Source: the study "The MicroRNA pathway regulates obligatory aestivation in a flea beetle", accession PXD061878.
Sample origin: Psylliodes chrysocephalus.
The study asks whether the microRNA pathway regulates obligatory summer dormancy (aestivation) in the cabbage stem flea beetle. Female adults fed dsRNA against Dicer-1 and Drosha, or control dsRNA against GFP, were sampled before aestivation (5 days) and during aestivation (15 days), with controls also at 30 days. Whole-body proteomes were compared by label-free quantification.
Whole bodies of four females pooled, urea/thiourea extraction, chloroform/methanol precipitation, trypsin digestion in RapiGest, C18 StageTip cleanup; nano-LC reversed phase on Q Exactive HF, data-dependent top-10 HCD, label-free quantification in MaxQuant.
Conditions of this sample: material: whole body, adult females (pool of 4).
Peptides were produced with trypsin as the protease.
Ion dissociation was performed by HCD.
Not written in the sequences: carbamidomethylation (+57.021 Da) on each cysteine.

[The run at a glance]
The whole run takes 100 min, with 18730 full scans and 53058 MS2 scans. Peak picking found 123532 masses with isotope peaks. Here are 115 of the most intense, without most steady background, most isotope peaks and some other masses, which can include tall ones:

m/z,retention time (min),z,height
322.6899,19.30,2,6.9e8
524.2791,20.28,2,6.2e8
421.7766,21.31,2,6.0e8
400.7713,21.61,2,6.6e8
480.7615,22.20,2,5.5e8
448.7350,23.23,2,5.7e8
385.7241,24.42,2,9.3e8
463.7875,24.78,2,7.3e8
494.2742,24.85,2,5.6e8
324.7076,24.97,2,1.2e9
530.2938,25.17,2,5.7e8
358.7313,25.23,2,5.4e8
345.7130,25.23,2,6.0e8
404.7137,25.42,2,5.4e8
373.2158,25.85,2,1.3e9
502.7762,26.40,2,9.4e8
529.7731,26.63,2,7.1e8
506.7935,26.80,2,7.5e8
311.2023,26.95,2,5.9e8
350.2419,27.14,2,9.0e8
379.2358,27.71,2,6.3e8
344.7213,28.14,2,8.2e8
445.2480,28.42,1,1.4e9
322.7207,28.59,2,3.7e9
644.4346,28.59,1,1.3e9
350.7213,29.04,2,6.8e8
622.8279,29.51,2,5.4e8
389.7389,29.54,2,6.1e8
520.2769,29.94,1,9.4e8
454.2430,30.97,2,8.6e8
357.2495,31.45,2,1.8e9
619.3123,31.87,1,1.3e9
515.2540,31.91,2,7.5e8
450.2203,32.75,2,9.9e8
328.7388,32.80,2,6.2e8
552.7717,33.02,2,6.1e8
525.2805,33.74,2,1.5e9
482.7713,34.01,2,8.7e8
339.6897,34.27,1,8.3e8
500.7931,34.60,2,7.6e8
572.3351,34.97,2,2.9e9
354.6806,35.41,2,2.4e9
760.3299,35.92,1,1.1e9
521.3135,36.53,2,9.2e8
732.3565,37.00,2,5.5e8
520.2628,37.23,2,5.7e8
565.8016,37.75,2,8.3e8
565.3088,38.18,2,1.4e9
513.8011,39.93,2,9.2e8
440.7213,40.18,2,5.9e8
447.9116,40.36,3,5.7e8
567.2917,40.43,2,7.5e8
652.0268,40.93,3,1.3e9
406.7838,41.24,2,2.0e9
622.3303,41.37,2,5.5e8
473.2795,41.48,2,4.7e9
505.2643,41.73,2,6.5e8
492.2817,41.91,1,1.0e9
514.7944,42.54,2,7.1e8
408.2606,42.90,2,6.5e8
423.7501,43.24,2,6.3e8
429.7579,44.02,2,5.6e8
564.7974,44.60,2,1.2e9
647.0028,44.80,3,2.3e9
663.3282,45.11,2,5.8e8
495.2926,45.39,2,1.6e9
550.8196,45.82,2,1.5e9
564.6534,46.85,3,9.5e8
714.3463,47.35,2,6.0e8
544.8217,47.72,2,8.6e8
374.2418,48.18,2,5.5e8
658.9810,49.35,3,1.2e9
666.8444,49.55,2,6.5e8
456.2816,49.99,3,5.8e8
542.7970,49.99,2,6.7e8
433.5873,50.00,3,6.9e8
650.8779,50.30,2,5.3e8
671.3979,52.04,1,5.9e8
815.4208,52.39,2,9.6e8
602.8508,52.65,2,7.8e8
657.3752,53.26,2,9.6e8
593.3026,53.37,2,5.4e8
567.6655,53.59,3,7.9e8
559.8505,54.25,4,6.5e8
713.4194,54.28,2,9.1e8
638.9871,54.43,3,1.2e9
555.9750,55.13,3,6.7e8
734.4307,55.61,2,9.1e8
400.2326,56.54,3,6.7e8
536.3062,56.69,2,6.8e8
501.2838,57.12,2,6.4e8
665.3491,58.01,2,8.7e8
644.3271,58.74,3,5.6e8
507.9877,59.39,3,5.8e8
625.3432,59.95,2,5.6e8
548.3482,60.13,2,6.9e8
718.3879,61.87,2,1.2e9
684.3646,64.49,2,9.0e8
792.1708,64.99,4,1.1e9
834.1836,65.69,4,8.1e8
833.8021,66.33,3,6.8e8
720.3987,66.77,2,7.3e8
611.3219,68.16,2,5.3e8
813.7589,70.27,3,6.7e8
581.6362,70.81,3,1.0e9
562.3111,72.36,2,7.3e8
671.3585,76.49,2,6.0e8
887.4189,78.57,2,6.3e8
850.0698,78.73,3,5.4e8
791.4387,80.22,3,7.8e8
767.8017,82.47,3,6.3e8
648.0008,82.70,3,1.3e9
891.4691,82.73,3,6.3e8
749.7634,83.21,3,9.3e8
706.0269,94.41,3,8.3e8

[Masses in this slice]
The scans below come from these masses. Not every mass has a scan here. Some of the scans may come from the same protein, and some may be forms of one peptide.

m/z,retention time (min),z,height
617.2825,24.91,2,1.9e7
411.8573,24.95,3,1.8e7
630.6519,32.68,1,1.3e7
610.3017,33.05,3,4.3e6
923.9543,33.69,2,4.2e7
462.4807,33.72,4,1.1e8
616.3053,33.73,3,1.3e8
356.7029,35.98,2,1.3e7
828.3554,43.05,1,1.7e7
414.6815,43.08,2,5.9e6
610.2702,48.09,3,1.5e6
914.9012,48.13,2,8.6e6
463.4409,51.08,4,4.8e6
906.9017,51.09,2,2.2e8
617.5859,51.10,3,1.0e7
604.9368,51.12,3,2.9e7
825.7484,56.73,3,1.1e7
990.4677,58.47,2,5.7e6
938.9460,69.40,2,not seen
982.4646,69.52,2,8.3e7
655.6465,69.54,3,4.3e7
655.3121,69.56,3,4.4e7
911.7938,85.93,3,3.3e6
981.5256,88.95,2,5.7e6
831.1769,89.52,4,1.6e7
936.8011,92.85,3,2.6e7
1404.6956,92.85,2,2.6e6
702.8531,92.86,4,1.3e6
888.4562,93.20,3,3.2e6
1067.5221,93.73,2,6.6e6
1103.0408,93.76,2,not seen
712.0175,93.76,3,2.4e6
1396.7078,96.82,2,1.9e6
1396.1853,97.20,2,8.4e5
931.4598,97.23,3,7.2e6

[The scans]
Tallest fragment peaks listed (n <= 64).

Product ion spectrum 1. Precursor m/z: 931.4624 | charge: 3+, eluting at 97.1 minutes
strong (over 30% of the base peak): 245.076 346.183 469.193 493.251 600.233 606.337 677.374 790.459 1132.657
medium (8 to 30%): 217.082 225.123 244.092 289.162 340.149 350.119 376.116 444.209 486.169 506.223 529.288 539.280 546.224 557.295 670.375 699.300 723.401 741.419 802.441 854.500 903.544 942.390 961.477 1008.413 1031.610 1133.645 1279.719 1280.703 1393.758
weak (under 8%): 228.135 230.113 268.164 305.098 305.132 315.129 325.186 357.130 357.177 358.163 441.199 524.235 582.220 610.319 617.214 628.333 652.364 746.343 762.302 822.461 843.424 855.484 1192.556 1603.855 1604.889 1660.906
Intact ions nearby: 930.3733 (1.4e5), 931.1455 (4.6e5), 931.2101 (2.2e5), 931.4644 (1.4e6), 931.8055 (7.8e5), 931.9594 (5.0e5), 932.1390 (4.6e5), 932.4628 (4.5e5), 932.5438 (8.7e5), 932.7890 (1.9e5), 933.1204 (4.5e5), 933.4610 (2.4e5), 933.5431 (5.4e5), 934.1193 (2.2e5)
What it could be:
1. ELDEMVNEATGPINFTQLLALFGNR (prob. 90%)
From: EF-hand domain-containing protein (PSYICH_LOCUS14767, A0A9P0D530)
Peak identities:
217.082 → DE-CO internal
225.123 → b2-H2O+
228.135 → IN internal
230.113 → TQ internal
244.092 → NE internal
245.076 → DE internal
268.164 → GPI internal
289.162 → y2+
315.129 → NEA internal
325.186 → PIN internal
340.149 → b3-H2O+
346.183 → y3+
358.163 → b3+
376.116 → DEM internal
469.193 → b4-H2O+
493.251 → y4+
600.233 → b5-H2O+
606.337 → y5+
677.374 → y6+
699.300 → b6-H2O+
790.459 → y7+
802.441 → y14++
822.461 → y15-NH3++
903.544 → y8+
942.390 → b8-H2O+
1031.610 → y9+
1132.657 → y10+
1279.719 → y11+
1393.758 → y12+
1660.906 → y15+

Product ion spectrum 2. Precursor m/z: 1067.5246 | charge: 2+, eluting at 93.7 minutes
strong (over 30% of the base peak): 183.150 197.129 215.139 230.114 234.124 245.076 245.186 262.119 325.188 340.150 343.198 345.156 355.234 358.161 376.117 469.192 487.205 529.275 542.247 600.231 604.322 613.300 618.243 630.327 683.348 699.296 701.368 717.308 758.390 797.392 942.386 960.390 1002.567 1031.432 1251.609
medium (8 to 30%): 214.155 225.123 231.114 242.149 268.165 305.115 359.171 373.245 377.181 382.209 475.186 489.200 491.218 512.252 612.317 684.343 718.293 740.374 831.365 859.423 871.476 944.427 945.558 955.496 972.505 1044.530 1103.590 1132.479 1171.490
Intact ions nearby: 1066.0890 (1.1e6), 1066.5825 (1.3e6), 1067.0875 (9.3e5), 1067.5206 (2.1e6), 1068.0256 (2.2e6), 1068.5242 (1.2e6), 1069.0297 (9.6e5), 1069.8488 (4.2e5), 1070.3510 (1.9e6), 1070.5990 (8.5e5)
What it could be:
1. ELDEMVNEATGPINFTQLL (prob. 99%)
From: EF-hand domain-containing protein (PSYICH_LOCUS14767, A0A9P0D530)
Peak identities:
215.139 → a2+
225.123 → b2-H2O+
230.114 → ATG internal
231.114 → ATG internal isotope
245.186 → y2+
268.165 → GPI internal
325.188 → PIN internal
340.150 → b3-H2O+
343.198 → TQL internal
345.156 → MVN internal
355.234 → y3-H2O+
358.161 → b3+
359.171 → FTQ-H2O internal
373.245 → y3+
376.117 → DEM internal
377.181 → FTQ internal
382.209 → GPIN internal
469.192 → b4-H2O+
475.186 → DEMV internal
487.205 → b4+
489.200 → LDEM internal
600.231 → b5-H2O+
618.243 → b5+
699.296 → b6-H2O+
717.308 → b6+
831.365 → b7+
942.386 → b8-H2O+
945.558 → y8+
960.390 → b8+
1002.567 → y9+
1031.432 → b9+
1103.590 → y10+
1132.479 → b10+
1171.490 → b11-H2O+

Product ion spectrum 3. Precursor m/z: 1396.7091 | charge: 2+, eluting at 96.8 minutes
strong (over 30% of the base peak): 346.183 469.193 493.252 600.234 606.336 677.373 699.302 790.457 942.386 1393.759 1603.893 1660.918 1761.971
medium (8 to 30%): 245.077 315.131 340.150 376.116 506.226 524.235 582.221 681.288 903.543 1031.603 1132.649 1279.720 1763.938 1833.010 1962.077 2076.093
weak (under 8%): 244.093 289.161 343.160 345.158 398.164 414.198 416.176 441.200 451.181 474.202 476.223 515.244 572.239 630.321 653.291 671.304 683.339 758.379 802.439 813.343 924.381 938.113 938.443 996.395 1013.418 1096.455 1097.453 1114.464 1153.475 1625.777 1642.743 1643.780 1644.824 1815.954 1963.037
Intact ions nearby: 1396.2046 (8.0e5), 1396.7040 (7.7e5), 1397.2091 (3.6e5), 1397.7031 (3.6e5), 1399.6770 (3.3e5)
Same neutral mass as scan 1, at another charge and at about the same time. The peaks in common include that scan's y6+, y7+, y8+, y9+, y10+, y11+, y12+ and y15+.
What it could be:
1. ELDEMVNEATGPINFTQLLALFGNR (prob. 90%)
From: EF-hand domain-containing protein (PSYICH_LOCUS14767, A0A9P0D530)
Peak identities:
244.093 → NE internal
245.077 → DE internal
289.161 → y2+
315.131 → NEA internal
340.150 → b3-H2O+
343.160 → VNE internal
345.158 → MVN internal
346.183 → y3+
376.116 → DEM internal
414.198 → VNEA internal
416.176 → NEAT internal
469.193 → b4-H2O+
474.202 → EMVN internal
476.223 → y4-NH3+
493.252 → y4+
600.234 → b5-H2O+
606.336 → y5+
677.373 → y6+
699.302 → b6-H2O+
790.457 → y7+
813.343 → b7-H2O+
903.543 → y8+
942.386 → b8-H2O+
1013.418 → b9-H2O+
1031.603 → y9+
1114.464 → b10-H2O+
1132.649 → y10+
1279.720 → y11+
1393.759 → y12+
1603.893 → y14+
1642.743 → b15-H2O+
1660.918 → y15+
1761.971 → y16+
1815.954 → y17-NH3+
1833.010 → y17+
2076.093 → y19+

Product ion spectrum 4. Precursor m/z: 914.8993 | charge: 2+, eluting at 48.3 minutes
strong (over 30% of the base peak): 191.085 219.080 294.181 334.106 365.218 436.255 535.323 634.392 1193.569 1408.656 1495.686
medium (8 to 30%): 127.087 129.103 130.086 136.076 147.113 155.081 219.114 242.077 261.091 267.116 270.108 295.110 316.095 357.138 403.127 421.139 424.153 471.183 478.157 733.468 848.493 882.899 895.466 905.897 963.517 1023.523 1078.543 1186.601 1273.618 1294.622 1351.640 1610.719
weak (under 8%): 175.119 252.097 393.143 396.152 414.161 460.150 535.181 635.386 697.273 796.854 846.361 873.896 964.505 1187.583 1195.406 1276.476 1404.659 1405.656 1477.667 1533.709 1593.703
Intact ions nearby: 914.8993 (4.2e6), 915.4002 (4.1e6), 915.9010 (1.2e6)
What it could be:
1. M[Oxidation]ADSGGTDDDDVVVAAFK (prob. 99%)
From: EF-hand domain-containing protein (PSYICH_LOCUS14767, A0A9P0D530)
Peak identities:
129.103 → y1-H2O+
130.086 → y1-NH3+
147.113 → y1+
155.081 → b2-CH4SO+
191.085 → a2+
219.080 → b2+
219.114 → AF internal
270.108 → b3-CH4SO+
294.181 → y2+
316.095 → b3-H2O+
334.106 → b3+
357.138 → b4-CH4SO+
365.218 → y3+
393.143 → a4+
403.127 → b4-H2O+
414.161 → b5-CH4SO+
421.139 → b4+
436.255 → y4+
460.150 → b5-H2O+
471.183 → b6-CH4SO+
478.157 → b5+
535.181 → b6+
535.323 → y5+
634.392 → y6+
796.854 → y16-H2O++
848.493 → y8+
882.899 → p-CH4SO++
905.897 → p-H2O++
963.517 → y9+
1078.543 → y10+
1193.569 → y11+
1195.406 → b12+
1294.622 → y12+
1351.640 → y13+
1408.656 → y14+
1495.686 → y15+
1593.703 → y16-NH3+
1610.719 → y16+

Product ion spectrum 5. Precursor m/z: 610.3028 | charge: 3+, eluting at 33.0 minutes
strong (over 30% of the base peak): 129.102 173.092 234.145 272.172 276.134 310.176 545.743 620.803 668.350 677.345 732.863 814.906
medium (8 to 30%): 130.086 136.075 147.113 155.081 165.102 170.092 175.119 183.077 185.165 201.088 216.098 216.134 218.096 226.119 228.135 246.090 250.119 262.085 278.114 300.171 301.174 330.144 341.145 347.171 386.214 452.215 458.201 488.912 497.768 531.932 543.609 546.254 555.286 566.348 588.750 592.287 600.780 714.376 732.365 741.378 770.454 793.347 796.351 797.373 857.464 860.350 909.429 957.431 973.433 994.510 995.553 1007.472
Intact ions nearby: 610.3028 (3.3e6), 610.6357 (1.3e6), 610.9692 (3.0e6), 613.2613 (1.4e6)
What it could be:
1. EAFQLMDHD[Dehydrated]KDGIISK (prob. 40%)
2. EAFQLMDHDKD[Dehydrated]GIISK (prob. 40%)
3. something else (prob. 20%)
Same sequence; the site is what is uncertain.
From: EF-hand domain-containing protein (PSYICH_LOCUS14767, A0A9P0D530)
Peak identities, taking the likeliest candidate:
129.102 → y1-H2O+
130.086 → y1-NH3+
147.113 → y1+
173.092 → a2+
183.077 → b2-H2O+
201.088 → b2+
216.134 → y2-H2O+
226.119 → D[Dehydrated]K internal
234.145 → y2+
276.134 → FQ internal
330.144 → b3-H2O+
341.145 → D[Dehydrated]KD internal
347.171 → AFQ internal
458.201 → b4-H2O+
497.768 → y9++
543.609 → y14+++
555.286 → y10++
620.803 → y11++
668.350 → y12-H2O++
677.345 → y12++
732.365 → y13-H2O++
732.863 → y13-NH3++
741.378 → y13++
814.906 → y14++
857.464 → y8+

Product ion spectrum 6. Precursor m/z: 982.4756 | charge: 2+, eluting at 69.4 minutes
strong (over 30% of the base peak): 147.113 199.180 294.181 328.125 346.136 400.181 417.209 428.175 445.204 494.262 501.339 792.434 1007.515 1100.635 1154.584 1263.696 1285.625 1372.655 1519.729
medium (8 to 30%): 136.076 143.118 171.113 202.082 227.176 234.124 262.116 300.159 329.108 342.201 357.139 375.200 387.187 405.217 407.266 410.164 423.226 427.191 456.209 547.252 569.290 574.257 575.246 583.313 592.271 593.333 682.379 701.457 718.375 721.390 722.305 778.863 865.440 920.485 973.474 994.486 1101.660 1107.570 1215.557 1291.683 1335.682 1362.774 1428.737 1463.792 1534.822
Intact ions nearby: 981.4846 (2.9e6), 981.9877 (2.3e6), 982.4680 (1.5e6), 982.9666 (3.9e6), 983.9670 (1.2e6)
What it could be:
1. SGSNVFSMFSQAQVAEFK (prob. 90%)
From: EF-hand domain-containing protein (PSYICH_LOCUS14767, A0A9P0D530)
Peak identities:
143.118 → VA-CO internal
147.113 → y1+
171.113 → VA internal
202.082 → SN internal
294.181 → y2+
328.125 → b4-H2O+
329.108 → b4-NH3+
346.136 → b4+
405.217 → y3-H2O+
417.209 → a5+
423.226 → y3+
427.191 → b5-H2O+
428.175 → b5-NH3+
445.204 → b5+
494.262 → y4+
574.257 → b6-H2O+
575.246 → b6-NH3+
592.271 → b6+
593.333 → y5+
721.390 → y6+
920.485 → y8+
1007.515 → y9+
1154.584 → y10+
1285.625 → y11+
1372.655 → y12+
1519.729 → y13+

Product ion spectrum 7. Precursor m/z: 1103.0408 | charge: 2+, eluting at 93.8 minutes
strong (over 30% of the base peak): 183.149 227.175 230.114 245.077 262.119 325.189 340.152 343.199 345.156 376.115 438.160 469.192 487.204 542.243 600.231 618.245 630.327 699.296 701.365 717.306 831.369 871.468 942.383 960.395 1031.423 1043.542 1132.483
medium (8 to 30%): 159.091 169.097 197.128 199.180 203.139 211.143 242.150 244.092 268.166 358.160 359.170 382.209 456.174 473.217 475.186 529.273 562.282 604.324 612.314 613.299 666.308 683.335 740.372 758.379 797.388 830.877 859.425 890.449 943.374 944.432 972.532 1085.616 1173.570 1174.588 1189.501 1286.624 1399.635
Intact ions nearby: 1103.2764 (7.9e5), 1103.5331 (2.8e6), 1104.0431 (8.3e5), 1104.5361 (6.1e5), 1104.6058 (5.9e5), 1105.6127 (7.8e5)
Relative to scan 2, the neutral mass is about 71.03 Da heavier. Shared peaks include that scan's b3+, b4+, b5+, b6+, b8+, b9+ and b10+.
What it could be:
1. ELDEMVNEATGPINFTQLLA (prob. 99%)
From: EF-hand domain-containing protein (PSYICH_LOCUS14767, A0A9P0D530)
Peak identities:
203.139 → y2+
230.114 → ATG internal
268.166 → GPI internal
325.189 → PIN internal
340.152 → b3-H2O+
343.199 → TQL internal
345.156 → MVN internal
358.160 → b3+
376.115 → DEM internal
382.209 → GPIN internal
469.192 → b4-H2O+
475.186 → DEMV internal
487.204 → b4+
600.231 → b5-H2O+
618.245 → b5+
699.296 → b6-H2O+
701.365 → PINFTQ internal
717.306 → b6+
942.383 → b8-H2O+
943.374 → b8-NH3+
960.395 → b8+
1031.423 → b9+
1132.483 → b10+
1189.501 → b11+
1399.635 → b13+

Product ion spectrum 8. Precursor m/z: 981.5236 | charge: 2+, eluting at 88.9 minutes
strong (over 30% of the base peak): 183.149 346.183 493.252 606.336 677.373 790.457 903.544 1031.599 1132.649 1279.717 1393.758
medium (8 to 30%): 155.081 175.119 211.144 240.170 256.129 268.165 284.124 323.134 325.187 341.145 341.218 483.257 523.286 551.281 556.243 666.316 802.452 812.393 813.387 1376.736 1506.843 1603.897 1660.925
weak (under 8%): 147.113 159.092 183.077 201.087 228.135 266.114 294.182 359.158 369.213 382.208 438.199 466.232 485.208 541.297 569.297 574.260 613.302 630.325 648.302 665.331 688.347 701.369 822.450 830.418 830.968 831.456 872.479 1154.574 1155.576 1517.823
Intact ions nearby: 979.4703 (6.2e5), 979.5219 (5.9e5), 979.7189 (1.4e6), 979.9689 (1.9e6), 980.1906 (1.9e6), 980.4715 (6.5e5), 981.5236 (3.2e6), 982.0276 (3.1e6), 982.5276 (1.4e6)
Compared with scan 1, the neutral mass is about 830.33 Da lighter. Shared peaks include that scan's y7+, y8+, y9+, y10+, y11+, y12+, y14++ and y15+.
What it could be:
1. EATGPINFTQLLALFGNR (prob. 99%)
From: EF-hand domain-containing protein (PSYICH_LOCUS14767, A0A9P0D530)
Peak identities:
155.081 → GP internal
175.119 → y1+
183.077 → b2-H2O+
183.149 → PI-CO internal
201.087 → b2+
211.144 → PI internal
228.135 → IN internal
256.129 → TGP internal
268.165 → GPI internal
284.124 → b3-H2O+
325.187 → PIN internal
341.145 → b4-H2O+
346.183 → y3+
359.158 → b4+
369.213 → TGPI internal
382.208 → GPIN internal
438.199 → b5-H2O+
493.252 → y4+
541.297 → a6+
551.281 → b6-H2O+
569.297 → b6+
606.336 → y5+
665.331 → b7-H2O+
666.316 → b7-NH3+
677.373 → y6+
790.457 → y7+
802.452 → y14++
812.393 → b8-H2O+
822.450 → y15-NH3++
830.968 → y15++
872.479 → y16-H2O++
903.544 → y8+
1031.599 → y9+
1132.649 → y10+
1154.574 → b11-H2O+
1155.576 → b11-NH3+
1279.717 → y11+
1376.736 → y12-NH3+
1393.758 → y12+
1506.843 → y13+
1603.897 → y14+
1660.925 → y15+

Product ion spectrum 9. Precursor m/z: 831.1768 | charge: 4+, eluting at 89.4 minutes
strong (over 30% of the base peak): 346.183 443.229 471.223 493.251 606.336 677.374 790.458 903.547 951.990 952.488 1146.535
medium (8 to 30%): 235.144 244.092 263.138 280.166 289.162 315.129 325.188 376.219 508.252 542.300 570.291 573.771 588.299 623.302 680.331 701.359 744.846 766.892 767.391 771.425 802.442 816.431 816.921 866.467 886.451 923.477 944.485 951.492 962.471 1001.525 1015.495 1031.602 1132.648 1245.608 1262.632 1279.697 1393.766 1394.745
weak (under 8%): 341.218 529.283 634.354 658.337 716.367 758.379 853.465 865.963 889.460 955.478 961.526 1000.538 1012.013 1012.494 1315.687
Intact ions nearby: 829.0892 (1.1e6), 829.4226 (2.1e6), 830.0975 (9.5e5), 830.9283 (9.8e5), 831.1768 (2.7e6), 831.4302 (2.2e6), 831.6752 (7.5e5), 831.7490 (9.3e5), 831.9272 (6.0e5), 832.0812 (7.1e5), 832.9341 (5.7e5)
What it could be:
1. LASEKELDEMVNEATGPINFTQLLALFGNR with an M+1 precursor (prob. 95%)
From: EF-hand domain-containing protein (PSYICH_LOCUS14767, A0A9P0D530)
Peak identities:
244.092 → NE internal
289.162 → y2+
315.129 → NEA internal
325.188 → PIN internal
346.183 → y3+
493.251 → y4+
508.252 → b9++
573.771 → b10++
606.336 → y5+
623.302 → b11++
658.337 → b6+
677.374 → y6+
680.331 → b12++
701.359 → PINFTQ internal
744.846 → b13++
771.425 → b7+
790.458 → y7+
886.451 → b8+
903.547 → y8+
1012.494 → b19-H2O++
1015.495 → b9+
1031.602 → y9+
1132.648 → y10+
1146.535 → b10+
1245.608 → b11+
1393.766 → y12+

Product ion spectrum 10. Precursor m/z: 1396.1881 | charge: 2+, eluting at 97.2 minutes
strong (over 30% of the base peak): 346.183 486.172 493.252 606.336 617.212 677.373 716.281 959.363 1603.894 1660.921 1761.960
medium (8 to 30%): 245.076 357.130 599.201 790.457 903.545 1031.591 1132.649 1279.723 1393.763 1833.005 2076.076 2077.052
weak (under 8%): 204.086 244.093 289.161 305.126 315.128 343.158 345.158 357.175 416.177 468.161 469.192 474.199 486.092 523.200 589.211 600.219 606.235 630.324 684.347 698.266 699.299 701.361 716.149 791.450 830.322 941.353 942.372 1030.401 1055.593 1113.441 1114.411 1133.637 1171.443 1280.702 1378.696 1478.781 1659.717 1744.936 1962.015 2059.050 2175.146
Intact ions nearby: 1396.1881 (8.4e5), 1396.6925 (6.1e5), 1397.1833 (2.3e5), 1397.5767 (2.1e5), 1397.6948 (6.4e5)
What it could be: unknown

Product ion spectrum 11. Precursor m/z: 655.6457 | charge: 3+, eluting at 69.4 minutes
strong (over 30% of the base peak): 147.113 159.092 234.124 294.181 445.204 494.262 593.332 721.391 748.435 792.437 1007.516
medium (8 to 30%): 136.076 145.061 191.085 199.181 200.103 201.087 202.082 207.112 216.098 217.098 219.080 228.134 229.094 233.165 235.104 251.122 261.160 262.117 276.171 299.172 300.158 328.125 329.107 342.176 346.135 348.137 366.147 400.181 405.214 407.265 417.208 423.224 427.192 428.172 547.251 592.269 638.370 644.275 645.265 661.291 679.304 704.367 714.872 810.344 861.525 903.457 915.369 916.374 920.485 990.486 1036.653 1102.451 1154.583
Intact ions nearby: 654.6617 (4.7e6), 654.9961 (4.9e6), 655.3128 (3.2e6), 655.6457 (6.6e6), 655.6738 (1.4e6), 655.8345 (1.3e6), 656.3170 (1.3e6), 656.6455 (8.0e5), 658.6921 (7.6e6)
What it could be:
1. SGSNVFSMFSQAQVAEFK with an M+1 precursor (prob. 99%)
From: EF-hand domain-containing protein (PSYICH_LOCUS14767, A0A9P0D530)
Peak identities:
145.061 → b2+
147.113 → y1+
191.085 → SM-CO internal
200.103 → QA internal
201.087 → AE internal
202.082 → SN internal
216.098 → SQ internal
219.080 → SM internal
228.134 → QV internal
276.171 → y2-H2O+
294.181 → y2+
299.172 → AQV internal
328.125 → b4-H2O+
329.107 → b4-NH3+
346.135 → b4+
348.137 → FSM-H2O internal
366.147 → FSM internal
405.214 → y3-H2O+
417.208 → a5+
423.224 → y3+
427.192 → b5-H2O+
445.204 → b5+
494.262 → y4+
592.269 → b6+
593.332 → y5+
661.291 → b7-H2O+
679.304 → b7+
704.367 → y6-NH3+
721.391 → y6+
810.344 → b8+
903.457 → y8-NH3+
920.485 → y8+
990.486 → y9-NH3+
1007.516 → y9+
1154.583 → y10+

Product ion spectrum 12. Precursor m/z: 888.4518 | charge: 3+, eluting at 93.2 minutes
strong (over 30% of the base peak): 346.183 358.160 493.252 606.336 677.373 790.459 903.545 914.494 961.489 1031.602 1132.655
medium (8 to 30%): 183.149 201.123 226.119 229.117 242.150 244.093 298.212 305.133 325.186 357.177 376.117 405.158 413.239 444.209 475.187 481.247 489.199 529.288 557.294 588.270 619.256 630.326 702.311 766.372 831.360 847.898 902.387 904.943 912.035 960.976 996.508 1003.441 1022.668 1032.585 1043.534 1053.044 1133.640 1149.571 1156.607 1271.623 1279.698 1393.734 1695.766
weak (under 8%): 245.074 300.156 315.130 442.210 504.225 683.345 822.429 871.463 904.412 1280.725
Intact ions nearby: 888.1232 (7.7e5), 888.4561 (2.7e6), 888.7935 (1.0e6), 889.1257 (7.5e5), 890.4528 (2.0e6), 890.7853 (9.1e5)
Relative to scan 1, this peptide measures about 129.03 Da lighter. Shared peaks include that scan's y4+, y5+, y6+, y7+, y8+, y9+, y10+ and y11+.
What it could be:
1. LDEMVNEATGPINFTQLLALFGNR (prob. 99%)
From: EF-hand domain-containing protein (PSYICH_LOCUS14767, A0A9P0D530)
Peak identities:
201.123 → a2+
229.117 → b2+
242.150 → QL internal
244.093 → NE internal
298.212 → LLA internal
315.130 → NEA internal
325.186 → PIN internal
346.183 → y3+
358.160 → b3+
376.117 → DEM internal
475.187 → DEMV internal
489.199 → b4+
493.252 → y4+
588.270 → b5+
606.336 → y5+
677.373 → y6+
702.311 → b6+
790.459 → y7+
831.360 → b7+
902.387 → b8+
903.545 → y8+
1003.441 → b9+
1031.602 → y9+
1132.655 → y10+
1279.698 → y11+

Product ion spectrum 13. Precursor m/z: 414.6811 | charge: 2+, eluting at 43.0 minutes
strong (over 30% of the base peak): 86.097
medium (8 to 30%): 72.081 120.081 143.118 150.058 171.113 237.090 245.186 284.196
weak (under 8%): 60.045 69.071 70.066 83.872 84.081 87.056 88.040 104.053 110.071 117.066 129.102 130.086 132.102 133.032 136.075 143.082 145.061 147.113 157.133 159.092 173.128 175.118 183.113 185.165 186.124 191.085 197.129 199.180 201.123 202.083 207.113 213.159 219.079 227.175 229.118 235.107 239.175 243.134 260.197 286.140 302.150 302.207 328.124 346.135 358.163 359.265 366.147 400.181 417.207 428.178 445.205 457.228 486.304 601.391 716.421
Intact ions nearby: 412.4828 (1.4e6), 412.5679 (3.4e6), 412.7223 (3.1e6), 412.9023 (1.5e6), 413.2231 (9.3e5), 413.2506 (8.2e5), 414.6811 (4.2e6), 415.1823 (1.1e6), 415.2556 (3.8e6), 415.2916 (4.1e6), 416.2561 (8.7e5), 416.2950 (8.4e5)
What it could be:
1. SGSNVFSM (prob. 98%)
From: EF-hand domain-containing protein (PSYICH_LOCUS14767, A0A9P0D530)
Peak identities:
60.045 → a1+
72.081 → immonium V
87.056 → immonium N
104.053 → immonium M
117.066 → a2+
120.081 → immonium F
145.061 → b2+
150.058 → y1+
219.079 → y2-H2O+
237.090 → y2+
328.124 → b4-H2O+
346.135 → b4+
366.147 → y3-H2O+
417.207 → a5+
428.178 → b5-NH3+
445.205 → b5+

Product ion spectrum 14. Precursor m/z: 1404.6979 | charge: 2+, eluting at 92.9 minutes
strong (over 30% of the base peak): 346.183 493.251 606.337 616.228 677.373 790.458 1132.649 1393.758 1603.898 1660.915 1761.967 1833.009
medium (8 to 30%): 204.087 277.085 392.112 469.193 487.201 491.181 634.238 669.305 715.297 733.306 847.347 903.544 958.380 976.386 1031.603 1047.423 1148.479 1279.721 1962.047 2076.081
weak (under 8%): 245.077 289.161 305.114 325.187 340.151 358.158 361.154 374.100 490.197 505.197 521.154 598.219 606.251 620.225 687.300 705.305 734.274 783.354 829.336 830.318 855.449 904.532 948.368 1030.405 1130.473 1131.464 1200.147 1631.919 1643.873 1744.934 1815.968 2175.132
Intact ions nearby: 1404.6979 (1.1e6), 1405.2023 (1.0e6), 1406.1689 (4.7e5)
Compared with scan 3, this peptide measures about 15.98 Da heavier. Shared peaks include scan 3's y10+, y11+, y12+, y14+, y15+, y16+, y17+ and y19+.
What it could be:
1. ELDEM[Oxidation]VNEATGPINFTQLLALFGNR (prob. 99%)
From: EF-hand domain-containing protein (PSYICH_LOCUS14767, A0A9P0D530)
Peak identities:
245.077 → DE internal
277.085 → EM[Oxidation] internal
289.161 → y2+
325.187 → PIN internal
340.151 → b3-H2O+
346.183 → y3+
358.158 → b3+
361.154 → M[Oxidation]VN internal
374.100 → DEM[Oxidation]-H2O internal
392.112 → DEM[Oxidation] internal
469.193 → b4-H2O+
487.201 → b4+
490.197 → EM[Oxidation]VN internal
491.181 → DEM[Oxidation]V internal
493.251 → y4+
505.197 → LDEM[Oxidation] internal
606.337 → y5+
616.228 → b5-H2O+
634.238 → b5+
669.305 → b6-CH4SO+
677.373 → y6+
715.297 → b6-H2O+
733.306 → b6+
783.354 → b7-CH4SO+
790.458 → y7+
829.336 → b7-H2O+
830.318 → b7-NH3+
847.347 → b7+
903.544 → y8+
958.380 → b8-H2O+
976.386 → b8+
1030.405 → b9-NH3+
1031.603 → y9+
1047.423 → b9+
1130.473 → b10-H2O+
1131.464 → b10-NH3+
1132.649 → y10+
1148.479 → b10+
1279.721 → y11+
1393.758 → y12+
1603.898 → y14+
1643.873 → y15-NH3+
1660.915 → y15+
1744.934 → y16-NH3+
1761.967 → y16+
1815.968 → y17-NH3+
1833.009 → y17+
1962.047 → y18+
2076.081 → y19+
2175.132 → y20+

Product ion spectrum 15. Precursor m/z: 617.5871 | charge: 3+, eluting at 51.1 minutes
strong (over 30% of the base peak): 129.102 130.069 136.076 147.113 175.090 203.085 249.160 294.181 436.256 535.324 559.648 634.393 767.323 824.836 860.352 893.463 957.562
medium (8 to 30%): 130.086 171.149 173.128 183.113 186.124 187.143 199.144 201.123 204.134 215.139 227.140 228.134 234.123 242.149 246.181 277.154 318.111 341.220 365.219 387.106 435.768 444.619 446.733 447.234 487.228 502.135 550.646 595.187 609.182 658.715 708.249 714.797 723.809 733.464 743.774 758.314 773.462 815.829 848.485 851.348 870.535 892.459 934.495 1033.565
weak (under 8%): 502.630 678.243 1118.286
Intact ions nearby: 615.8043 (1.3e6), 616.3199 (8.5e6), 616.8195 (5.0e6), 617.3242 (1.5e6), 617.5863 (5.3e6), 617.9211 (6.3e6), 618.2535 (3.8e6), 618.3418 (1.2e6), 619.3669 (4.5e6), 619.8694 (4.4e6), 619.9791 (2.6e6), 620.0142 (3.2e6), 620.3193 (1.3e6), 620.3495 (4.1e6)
Relative to scan 4, the neutral mass is about 21.96 Da heavier. Recurring here: scan 4's y1+, y2+, y3+, y4+, y5+, y6+ and y8+.
What it could be:
1. MADSGGTDDDDVVVAAFK with a calcium ion in place of two protons (+37.947 Da); the site is not settled (prob. 90%)
From: EF-hand domain-containing protein (PSYICH_LOCUS14767, A0A9P0D530)
Peak identities:
129.102 → y1-H2O+
130.086 → y1-NH3+
147.113 → y1+
171.149 → VV-CO internal
175.090 → a2+
183.113 → y3++
199.144 → VV internal
203.085 → b2+
242.149 → VAA internal
277.154 → y2-NH3+
294.181 → y2+
318.111 → b3+
341.220 → VVAA internal
365.219 → y3+
436.256 → y4+
535.324 → y5+
634.393 → y6+
714.797 → y14-H2O++
723.809 → y14++
733.464 → y7+
758.314 → y15-H2O++
767.323 → y15++
815.829 → y16-H2O++
824.836 → y16++
848.485 → y8+
851.348 → y17-H2O++
860.352 → y17++
1118.286 → b11+

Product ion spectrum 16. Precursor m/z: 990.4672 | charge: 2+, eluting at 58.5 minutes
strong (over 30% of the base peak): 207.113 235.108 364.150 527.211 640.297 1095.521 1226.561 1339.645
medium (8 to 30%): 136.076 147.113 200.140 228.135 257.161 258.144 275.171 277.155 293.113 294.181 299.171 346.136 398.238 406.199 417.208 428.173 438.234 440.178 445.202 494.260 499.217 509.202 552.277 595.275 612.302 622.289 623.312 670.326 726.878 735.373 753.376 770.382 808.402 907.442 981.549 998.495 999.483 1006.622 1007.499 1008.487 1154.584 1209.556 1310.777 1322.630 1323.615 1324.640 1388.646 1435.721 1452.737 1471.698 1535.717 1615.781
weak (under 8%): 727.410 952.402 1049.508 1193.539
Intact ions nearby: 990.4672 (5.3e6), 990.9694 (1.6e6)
What it could be:
1. SFEYLLMSTHFANYQK with an M+1 precursor (prob. 90%)
From: Ferritin (PSYICH_LOCUS2826, A0A9P0CJ53)
Peak identities:
136.076 → immonium Y
147.113 → y1+
207.113 → a2+
235.108 → b2+
257.161 → y2-H2O+
258.144 → y2-NH3+
275.171 → y2+
277.155 → YL internal
293.113 → EY internal
346.136 → b3-H2O+
364.150 → b3+
406.199 → EYL internal
438.234 → y3+
440.178 → FEY internal
499.217 → a4+
509.202 → b4-H2O+
527.211 → b4+
552.277 → y4+
612.302 → a5+
622.289 → b5-H2O+
623.312 → y5+
640.297 → b5+
670.326 → y11++
735.373 → b6-H2O+
753.376 → b6+
770.382 → y6+
808.402 → y13++
907.442 → y7+
1008.487 → y8+
1095.521 → y9+
1209.556 → b10+
1226.561 → y10+
1322.630 → y11-NH3+
1339.645 → y11+
1452.737 → y12+
1615.781 → y13+

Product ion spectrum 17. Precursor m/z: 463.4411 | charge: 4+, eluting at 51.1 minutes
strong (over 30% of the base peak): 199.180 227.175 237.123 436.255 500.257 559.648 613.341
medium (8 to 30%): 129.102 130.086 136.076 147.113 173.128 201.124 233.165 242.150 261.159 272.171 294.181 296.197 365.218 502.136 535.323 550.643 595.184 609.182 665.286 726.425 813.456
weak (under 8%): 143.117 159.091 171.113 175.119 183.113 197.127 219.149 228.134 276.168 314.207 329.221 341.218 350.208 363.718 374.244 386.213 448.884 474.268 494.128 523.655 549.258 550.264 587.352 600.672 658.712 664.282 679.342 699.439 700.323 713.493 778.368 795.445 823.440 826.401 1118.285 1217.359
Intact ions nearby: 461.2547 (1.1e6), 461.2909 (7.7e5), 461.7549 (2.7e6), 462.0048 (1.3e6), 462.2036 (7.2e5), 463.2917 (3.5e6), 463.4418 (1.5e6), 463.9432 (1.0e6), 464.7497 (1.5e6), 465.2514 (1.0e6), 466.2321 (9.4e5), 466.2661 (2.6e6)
What it could be:
1. MADSGGTDDDDVVVAAFK with a calcium ion in place of two protons (+37.947 Da); the site is not settled (prob. 40%)
2. something else (prob. 60%)
From: EF-hand domain-containing protein (PSYICH_LOCUS14767, A0A9P0D530), if the peptide is right
Peak identities:
129.102 → y1-H2O+
130.086 → y1-NH3+
147.113 → y1+
183.113 → y3++
276.168 → y2-H2O+
294.181 → y2+
365.218 → y3+
436.255 → y4+
535.323 → y5+
1118.285 → b11+
1217.359 → b12+

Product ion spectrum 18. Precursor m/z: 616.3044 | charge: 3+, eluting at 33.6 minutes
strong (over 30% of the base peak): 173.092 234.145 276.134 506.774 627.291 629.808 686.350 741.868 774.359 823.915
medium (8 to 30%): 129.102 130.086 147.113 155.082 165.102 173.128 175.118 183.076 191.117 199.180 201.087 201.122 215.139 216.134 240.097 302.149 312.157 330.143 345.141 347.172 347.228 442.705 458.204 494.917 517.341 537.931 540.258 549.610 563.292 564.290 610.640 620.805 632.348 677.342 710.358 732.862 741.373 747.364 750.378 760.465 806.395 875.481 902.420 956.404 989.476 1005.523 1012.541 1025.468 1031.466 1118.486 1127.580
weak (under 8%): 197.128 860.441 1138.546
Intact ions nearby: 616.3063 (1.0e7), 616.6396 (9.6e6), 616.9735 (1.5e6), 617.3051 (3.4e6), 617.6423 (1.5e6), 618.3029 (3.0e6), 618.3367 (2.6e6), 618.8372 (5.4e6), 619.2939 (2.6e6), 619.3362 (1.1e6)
What it could be:
1. EAFQLMDHDKDGIISK (prob. 99%)
From: EF-hand domain-containing protein (PSYICH_LOCUS14767, A0A9P0D530)
Peak identities:
129.102 → y1-H2O+
130.086 → y1-NH3+
147.113 → y1+
173.092 → a2+
183.076 → b2-H2O+
201.087 → b2+
216.134 → y2-H2O+
234.145 → y2+
276.134 → FQ internal
330.143 → b3-H2O+
347.172 → AFQ internal
347.228 → y3+
458.204 → b4-H2O+
506.774 → y9++
549.610 → y14+++
564.290 → y10++
620.805 → y11-H2O++
629.808 → y11++
677.342 → y12-H2O++
686.350 → y12++
741.373 → y13-H2O++
741.868 → y13-NH3++
750.378 → y13++
823.915 → y14++
875.481 → y8+
1012.541 → y9+
1127.580 → y10+
Likely interfering peptide: ISEQFSAM[Oxidation]FR/2 at m/z 616.29, with y1+ 175.118, b2+ 201.122, y4+ 540.258, y5+ 627.291, y6+ 774.359, y7+ 902.420, y8+ 1031.466, y9+ 1118.486

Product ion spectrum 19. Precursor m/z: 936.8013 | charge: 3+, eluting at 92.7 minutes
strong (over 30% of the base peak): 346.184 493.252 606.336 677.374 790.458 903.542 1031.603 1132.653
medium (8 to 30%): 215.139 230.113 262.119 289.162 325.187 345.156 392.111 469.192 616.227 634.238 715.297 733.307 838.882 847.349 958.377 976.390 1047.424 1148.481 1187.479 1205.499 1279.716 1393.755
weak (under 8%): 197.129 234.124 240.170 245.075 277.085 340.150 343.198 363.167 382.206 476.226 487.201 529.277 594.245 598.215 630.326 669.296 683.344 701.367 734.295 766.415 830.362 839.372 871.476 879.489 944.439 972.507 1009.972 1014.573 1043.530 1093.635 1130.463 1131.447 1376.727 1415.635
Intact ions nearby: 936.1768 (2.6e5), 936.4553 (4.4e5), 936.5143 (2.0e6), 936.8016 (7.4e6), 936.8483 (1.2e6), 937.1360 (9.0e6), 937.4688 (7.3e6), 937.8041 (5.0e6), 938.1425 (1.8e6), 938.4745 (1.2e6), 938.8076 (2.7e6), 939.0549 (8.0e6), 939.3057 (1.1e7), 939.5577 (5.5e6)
The same neutral mass as scan 14, in a different charge state and at about the same time. Shared peaks include that scan's y5+, y6+, y7+, y8+, y9+, y10+, y11+ and y12+.
What it could be:
1. ELDEM[Oxidation]VNEATGPINFTQLLALFGNR (prob. 99%)
From: EF-hand domain-containing protein (PSYICH_LOCUS14767, A0A9P0D530)
Peak identities:
215.139 → a2+
230.113 → TQ internal
234.124 → NF-CO internal
245.075 → DE internal
262.119 → NF internal
277.085 → EM[Oxidation] internal
289.162 → y2+
325.187 → PIN internal
340.150 → b3-H2O+
343.198 → TQL internal
345.156 → NFT-H2O internal
346.184 → y3+
363.167 → NFT internal
382.206 → GPIN internal
392.111 → DEM[Oxidation] internal
469.192 → b4-H2O+
476.226 → y4-NH3+
487.201 → b4+
493.252 → y4+
606.336 → y5+
616.227 → b5-H2O+
634.238 → b5+
677.374 → y6+
715.297 → b6-H2O+
733.307 → b6+
790.458 → y7+
847.349 → b7+
903.542 → y8+
958.377 → b8-H2O+
976.390 → b8+
1014.573 → y9-NH3+
1031.603 → y9+
1047.424 → b9+
1130.463 → b10-H2O+
1131.447 → b10-NH3+
1132.653 → y10+
1148.481 → b10+
1187.479 → b11-H2O+
1205.499 → b11+
1279.716 → y11+
1376.727 → y12-NH3+
1393.755 → y12+
1415.635 → b13+

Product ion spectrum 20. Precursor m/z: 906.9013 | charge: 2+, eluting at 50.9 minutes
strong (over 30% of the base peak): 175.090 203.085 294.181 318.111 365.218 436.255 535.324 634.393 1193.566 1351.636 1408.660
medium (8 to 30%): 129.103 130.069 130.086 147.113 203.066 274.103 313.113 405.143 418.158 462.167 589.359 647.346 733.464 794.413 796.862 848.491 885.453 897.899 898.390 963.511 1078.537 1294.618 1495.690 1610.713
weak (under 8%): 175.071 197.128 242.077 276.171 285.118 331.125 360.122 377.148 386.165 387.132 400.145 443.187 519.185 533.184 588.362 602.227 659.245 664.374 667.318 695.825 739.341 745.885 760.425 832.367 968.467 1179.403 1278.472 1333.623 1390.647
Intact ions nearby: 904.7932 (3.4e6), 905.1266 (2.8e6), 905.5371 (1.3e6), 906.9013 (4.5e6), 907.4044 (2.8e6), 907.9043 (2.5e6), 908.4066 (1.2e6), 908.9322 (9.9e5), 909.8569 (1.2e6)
Relative to scan 4, this peptide measures about 16.00 Da lighter. The peaks in common include scan 4's y9+, y10+, y11+, y12+, y13+, y14+, y15+ and y16+. Shifted by that mass: that scan's b2+ to 203.085, b3+ to 318.111, b4+ to 405.143, b5+ to 462.167, b6+ to 519.185.
What it could be:
1. MADSGGTDDDDVVVAAFK (prob. 99%)
From: EF-hand domain-containing protein (PSYICH_LOCUS14767, A0A9P0D530)
Peak identities:
129.103 → y1-H2O+
130.086 → y1-NH3+
147.113 → y1+
175.071 → DS-CO internal
175.090 → a2+
203.066 → DS internal
203.085 → b2+
274.103 → ADS internal
276.171 → y2-H2O+
294.181 → y2+
318.111 → b3+
331.125 → ADSG internal
365.218 → y3+
377.148 → a4+
387.132 → b4-H2O+
405.143 → b4+
436.255 → y4+
462.167 → b5+
519.185 → b6+
535.324 → y5+
602.227 → b7-H2O+
634.393 → y6+
667.318 → y13-H2O++
695.825 → y14-H2O++
733.464 → y7+
739.341 → y15-H2O++
796.862 → y16-H2O++
848.491 → y8+
897.899 → p-H2O++
898.390 → p-NH3++
963.511 → y9+
1078.537 → y10+
1179.403 → b12+
1193.566 → y11+
1278.472 → b13+
1294.618 → y12+
1333.623 → y13-H2O+
1351.636 → y13+
1390.647 → y14-H2O+
1408.660 → y14+
1495.690 → y15+
1610.713 → y16+

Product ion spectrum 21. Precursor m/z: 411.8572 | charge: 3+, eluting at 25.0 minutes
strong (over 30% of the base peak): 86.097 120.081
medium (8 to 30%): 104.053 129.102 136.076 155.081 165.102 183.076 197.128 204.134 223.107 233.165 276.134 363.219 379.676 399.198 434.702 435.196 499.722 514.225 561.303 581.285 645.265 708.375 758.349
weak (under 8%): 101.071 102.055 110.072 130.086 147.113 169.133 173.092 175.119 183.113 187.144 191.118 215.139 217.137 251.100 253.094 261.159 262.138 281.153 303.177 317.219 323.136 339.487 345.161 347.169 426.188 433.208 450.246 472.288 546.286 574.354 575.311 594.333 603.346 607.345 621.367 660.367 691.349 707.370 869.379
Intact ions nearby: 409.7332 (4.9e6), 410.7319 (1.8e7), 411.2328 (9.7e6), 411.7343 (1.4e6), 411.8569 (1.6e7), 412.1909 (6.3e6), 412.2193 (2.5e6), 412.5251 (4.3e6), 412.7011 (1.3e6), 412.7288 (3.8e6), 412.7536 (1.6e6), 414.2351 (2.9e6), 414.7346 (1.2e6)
Against scan 18, the neutral mass is about 613.34 Da lighter. Recurring here: that scan's y1+. Shifted by that mass, divided by the ion's charge: scan 18's y8+ to 262.138 (y2+ here), y9+ to 399.198 (y3+ here), y10+ to 514.225 (y4+ here), y11++ to 323.136 (y5++ here), y12++ to 379.676 (y6++ here).
What it could be:
1. EAFQLMDHDK (prob. 99%)
From: EF-hand domain-containing protein (PSYICH_LOCUS14767, A0A9P0D530)
Peak identities:
86.097 → immonium L/I
101.071 → immonium Q
102.055 → a1+
104.053 → immonium M
110.072 → immonium H
120.081 → immonium F
129.102 → y1-H2O+
130.086 → y1-NH3+
147.113 → y1+
173.092 → a2+
183.076 → b2-H2O+
253.094 → DH internal
262.138 → y2+
276.134 → FQ internal
323.136 → y5++
345.161 → y8+++
347.169 → AFQ internal
379.676 → y6++
399.198 → y3+
434.702 → y7-H2O++
435.196 → y7-NH3++
514.225 → y4+
645.265 → y5+
758.349 → y6+
869.379 → y7-NH3+

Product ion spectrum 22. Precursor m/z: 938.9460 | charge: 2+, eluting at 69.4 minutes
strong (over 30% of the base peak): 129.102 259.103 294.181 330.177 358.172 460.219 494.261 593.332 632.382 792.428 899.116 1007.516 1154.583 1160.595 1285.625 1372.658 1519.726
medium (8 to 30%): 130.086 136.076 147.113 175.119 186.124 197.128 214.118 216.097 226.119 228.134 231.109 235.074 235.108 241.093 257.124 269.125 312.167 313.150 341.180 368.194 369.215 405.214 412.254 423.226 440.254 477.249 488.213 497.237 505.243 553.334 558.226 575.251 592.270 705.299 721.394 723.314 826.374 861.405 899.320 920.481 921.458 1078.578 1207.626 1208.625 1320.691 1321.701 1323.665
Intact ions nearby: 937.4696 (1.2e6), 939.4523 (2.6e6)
Relative to scan 6, the neutral mass is about 87.06 Da lighter. Shared peaks include scan 6's y5+, y6+, y8+, y9+, y10+, y11+, y12+ and y13+.
What it could be:
1. GSNVFSMFSQAQVAEFK (prob. 99%)
From: EF-hand domain-containing protein (PSYICH_LOCUS14767, A0A9P0D530)
Peak identities:
129.102 → y1-H2O+
130.086 → y1-NH3+
147.113 → y1+
186.124 → NV-CO internal
214.118 → NV internal
216.097 → SQ internal
228.134 → QV internal
231.109 → a3+
235.108 → FS internal
241.093 → b3-H2O+
259.103 → b3+
294.181 → y2+
330.177 → a4+
358.172 → b4+
405.214 → y3-H2O+
423.226 → y3+
477.249 → a5+
488.213 → b5-NH3+
494.261 → y4+
505.243 → b5+
575.251 → b6-NH3+
592.270 → b6+
593.332 → y5+
705.299 → b7-H2O+
721.394 → y6+
723.314 → b7+
792.428 → y7+
920.481 → y8+
1007.516 → y9+
1154.583 → y10+
1285.625 → y11+
1372.658 → y12+
1519.726 → y13+

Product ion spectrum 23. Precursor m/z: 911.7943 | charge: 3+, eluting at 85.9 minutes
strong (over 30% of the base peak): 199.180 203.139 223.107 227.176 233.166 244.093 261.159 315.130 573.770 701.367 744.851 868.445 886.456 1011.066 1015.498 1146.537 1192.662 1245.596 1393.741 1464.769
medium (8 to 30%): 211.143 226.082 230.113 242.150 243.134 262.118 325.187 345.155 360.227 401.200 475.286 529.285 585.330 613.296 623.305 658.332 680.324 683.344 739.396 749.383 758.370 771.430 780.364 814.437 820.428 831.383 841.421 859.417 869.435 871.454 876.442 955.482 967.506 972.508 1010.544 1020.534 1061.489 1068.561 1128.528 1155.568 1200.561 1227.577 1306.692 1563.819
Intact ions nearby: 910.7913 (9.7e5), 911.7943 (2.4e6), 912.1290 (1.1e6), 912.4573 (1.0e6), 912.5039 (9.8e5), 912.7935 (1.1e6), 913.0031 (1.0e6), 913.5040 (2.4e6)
Relative to scan 7, the neutral mass is about 528.29 Da heavier. The peaks in common include scan 7's y2+. Shifted by that mass: that scan's b3+ to 886.456 (b8+ here), b4+ to 1015.498 (b9+ here), b5+ to 1146.537 (b10+ here), b6+ to 1245.596 (b11+ here).
What it could be:
1. LASEKELDEMVNEATGPINFTQLLA (prob. 99%)
From: EF-hand domain-containing protein (PSYICH_LOCUS14767, A0A9P0D530)
Peak identities:
203.139 → y2+
230.113 → ATG internal
315.130 → NEA internal
325.187 → PIN internal
401.200 → b4+
573.770 → b10++
623.305 → b11++
658.332 → b6+
680.324 → b12++
701.367 → PINFTQ internal
744.851 → b13++
771.430 → b7+
780.364 → b14++
859.417 → b16++
868.445 → b8-H2O+
869.435 → b8-NH3+
886.456 → b8+
955.482 → b18-H2O++
1015.498 → b9+
1128.528 → b10-H2O+
1146.537 → b10+
1200.561 → b22-H2O++
1227.577 → b11-H2O+
1245.596 → b11+

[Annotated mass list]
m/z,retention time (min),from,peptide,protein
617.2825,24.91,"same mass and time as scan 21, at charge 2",EAFQLMDHDK,EF-hand domain-containing protein (A0A9P0D530)
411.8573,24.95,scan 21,EAFQLMDHDK,EF-hand domain-containing protein (A0A9P0D530)
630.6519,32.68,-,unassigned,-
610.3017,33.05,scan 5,EAFQLMDHD[Dehydrated]KDGIISK (site uncertain),EF-hand domain-containing protein (A0A9P0D530)
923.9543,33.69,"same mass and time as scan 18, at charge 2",EAFQLMDHDKDGIISK,EF-hand domain-containing protein (A0A9P0D530)
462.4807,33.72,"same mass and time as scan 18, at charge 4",EAFQLMDHDKDGIISK,EF-hand domain-containing protein (A0A9P0D530)
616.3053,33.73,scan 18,EAFQLMDHDKDGIISK,EF-hand domain-containing protein (A0A9P0D530)
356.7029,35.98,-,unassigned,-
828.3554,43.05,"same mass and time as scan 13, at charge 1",SGSNVFSM,EF-hand domain-containing protein (A0A9P0D530)
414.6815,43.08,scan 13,SGSNVFSM,EF-hand domain-containing protein (A0A9P0D530)
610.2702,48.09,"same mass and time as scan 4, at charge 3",M[Oxidation]ADSGGTDDDDVVVAAFK,EF-hand domain-containing protein (A0A9P0D530)
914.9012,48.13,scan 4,M[Oxidation]ADSGGTDDDDVVVAAFK,EF-hand domain-containing protein (A0A9P0D530)
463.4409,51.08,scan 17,MADSGGTDDDDVVVAAFK with a calcium ion in place of two protons (+37.947 Da); the site is not settled (only a guess),"EF-hand domain-containing protein (A0A9P0D530), if the peptide is right"
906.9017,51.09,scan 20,MADSGGTDDDDVVVAAFK,EF-hand domain-containing protein (A0A9P0D530)
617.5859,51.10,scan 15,"MADSGGTDDDDVVVAAFK plus a calcium ion in place of two protons (+37.947 Da), site not determined",EF-hand domain-containing protein (A0A9P0D530)
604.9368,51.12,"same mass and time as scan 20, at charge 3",MADSGGTDDDDVVVAAFK,EF-hand domain-containing protein (A0A9P0D530)
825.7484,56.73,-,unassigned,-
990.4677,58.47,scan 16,SFEYLLMSTHFANYQK with an M+1 precursor,Ferritin (A0A9P0CJ53)
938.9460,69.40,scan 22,GSNVFSMFSQAQVAEFK,EF-hand domain-containing protein (A0A9P0D530)
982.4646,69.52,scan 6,SGSNVFSMFSQAQVAEFK,EF-hand domain-containing protein (A0A9P0D530)
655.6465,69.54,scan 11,SGSNVFSMFSQAQVAEFK with an M+1 precursor,EF-hand domain-containing protein (A0A9P0D530)
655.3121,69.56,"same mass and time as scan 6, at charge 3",SGSNVFSMFSQAQVAEFK,EF-hand domain-containing protein (A0A9P0D530)
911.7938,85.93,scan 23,LASEKELDEMVNEATGPINFTQLLA,EF-hand domain-containing protein (A0A9P0D530)
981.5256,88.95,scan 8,EATGPINFTQLLALFGNR,EF-hand domain-containing protein (A0A9P0D530)
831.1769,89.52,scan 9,LASEKELDEMVNEATGPINFTQLLALFGNR with an M+1 precursor,EF-hand domain-containing protein (A0A9P0D530)
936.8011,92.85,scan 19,ELDEM[Oxidation]VNEATGPINFTQLLALFGNR,EF-hand domain-containing protein (A0A9P0D530)
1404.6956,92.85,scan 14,ELDEM[Oxidation]VNEATGPINFTQLLALFGNR,EF-hand domain-containing protein (A0A9P0D530)
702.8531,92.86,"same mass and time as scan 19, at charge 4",ELDEM[Oxidation]VNEATGPINFTQLLALFGNR,EF-hand domain-containing protein (A0A9P0D530)
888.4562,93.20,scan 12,LDEMVNEATGPINFTQLLALFGNR,EF-hand domain-containing protein (A0A9P0D530)
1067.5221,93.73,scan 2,ELDEMVNEATGPINFTQLL,EF-hand domain-containing protein (A0A9P0D530)
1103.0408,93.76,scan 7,ELDEMVNEATGPINFTQLLA,EF-hand domain-containing protein (A0A9P0D530)
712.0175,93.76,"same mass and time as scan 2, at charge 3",ELDEMVNEATGPINFTQLL,EF-hand domain-containing protein (A0A9P0D530)
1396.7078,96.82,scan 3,ELDEMVNEATGPINFTQLLALFGNR,EF-hand domain-containing protein (A0A9P0D530)
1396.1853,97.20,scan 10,unassigned,-
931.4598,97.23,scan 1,ELDEMVNEATGPINFTQLLALFGNR,EF-hand domain-containing protein (A0A9P0D530)

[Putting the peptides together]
- Scans 1, 2, 3, 4, 5, 6, 7, 8, 9, 11, 12, 13, 14, 15, 18, 19, 20, 21, 22 and 23: 13 peptides of EF-hand domain-containing protein (PSYICH_LOCUS14767, A0A9P0D530). These scans cover residues 41-74 and 87-134 of its 198 residues. Scan 17 may belong here too.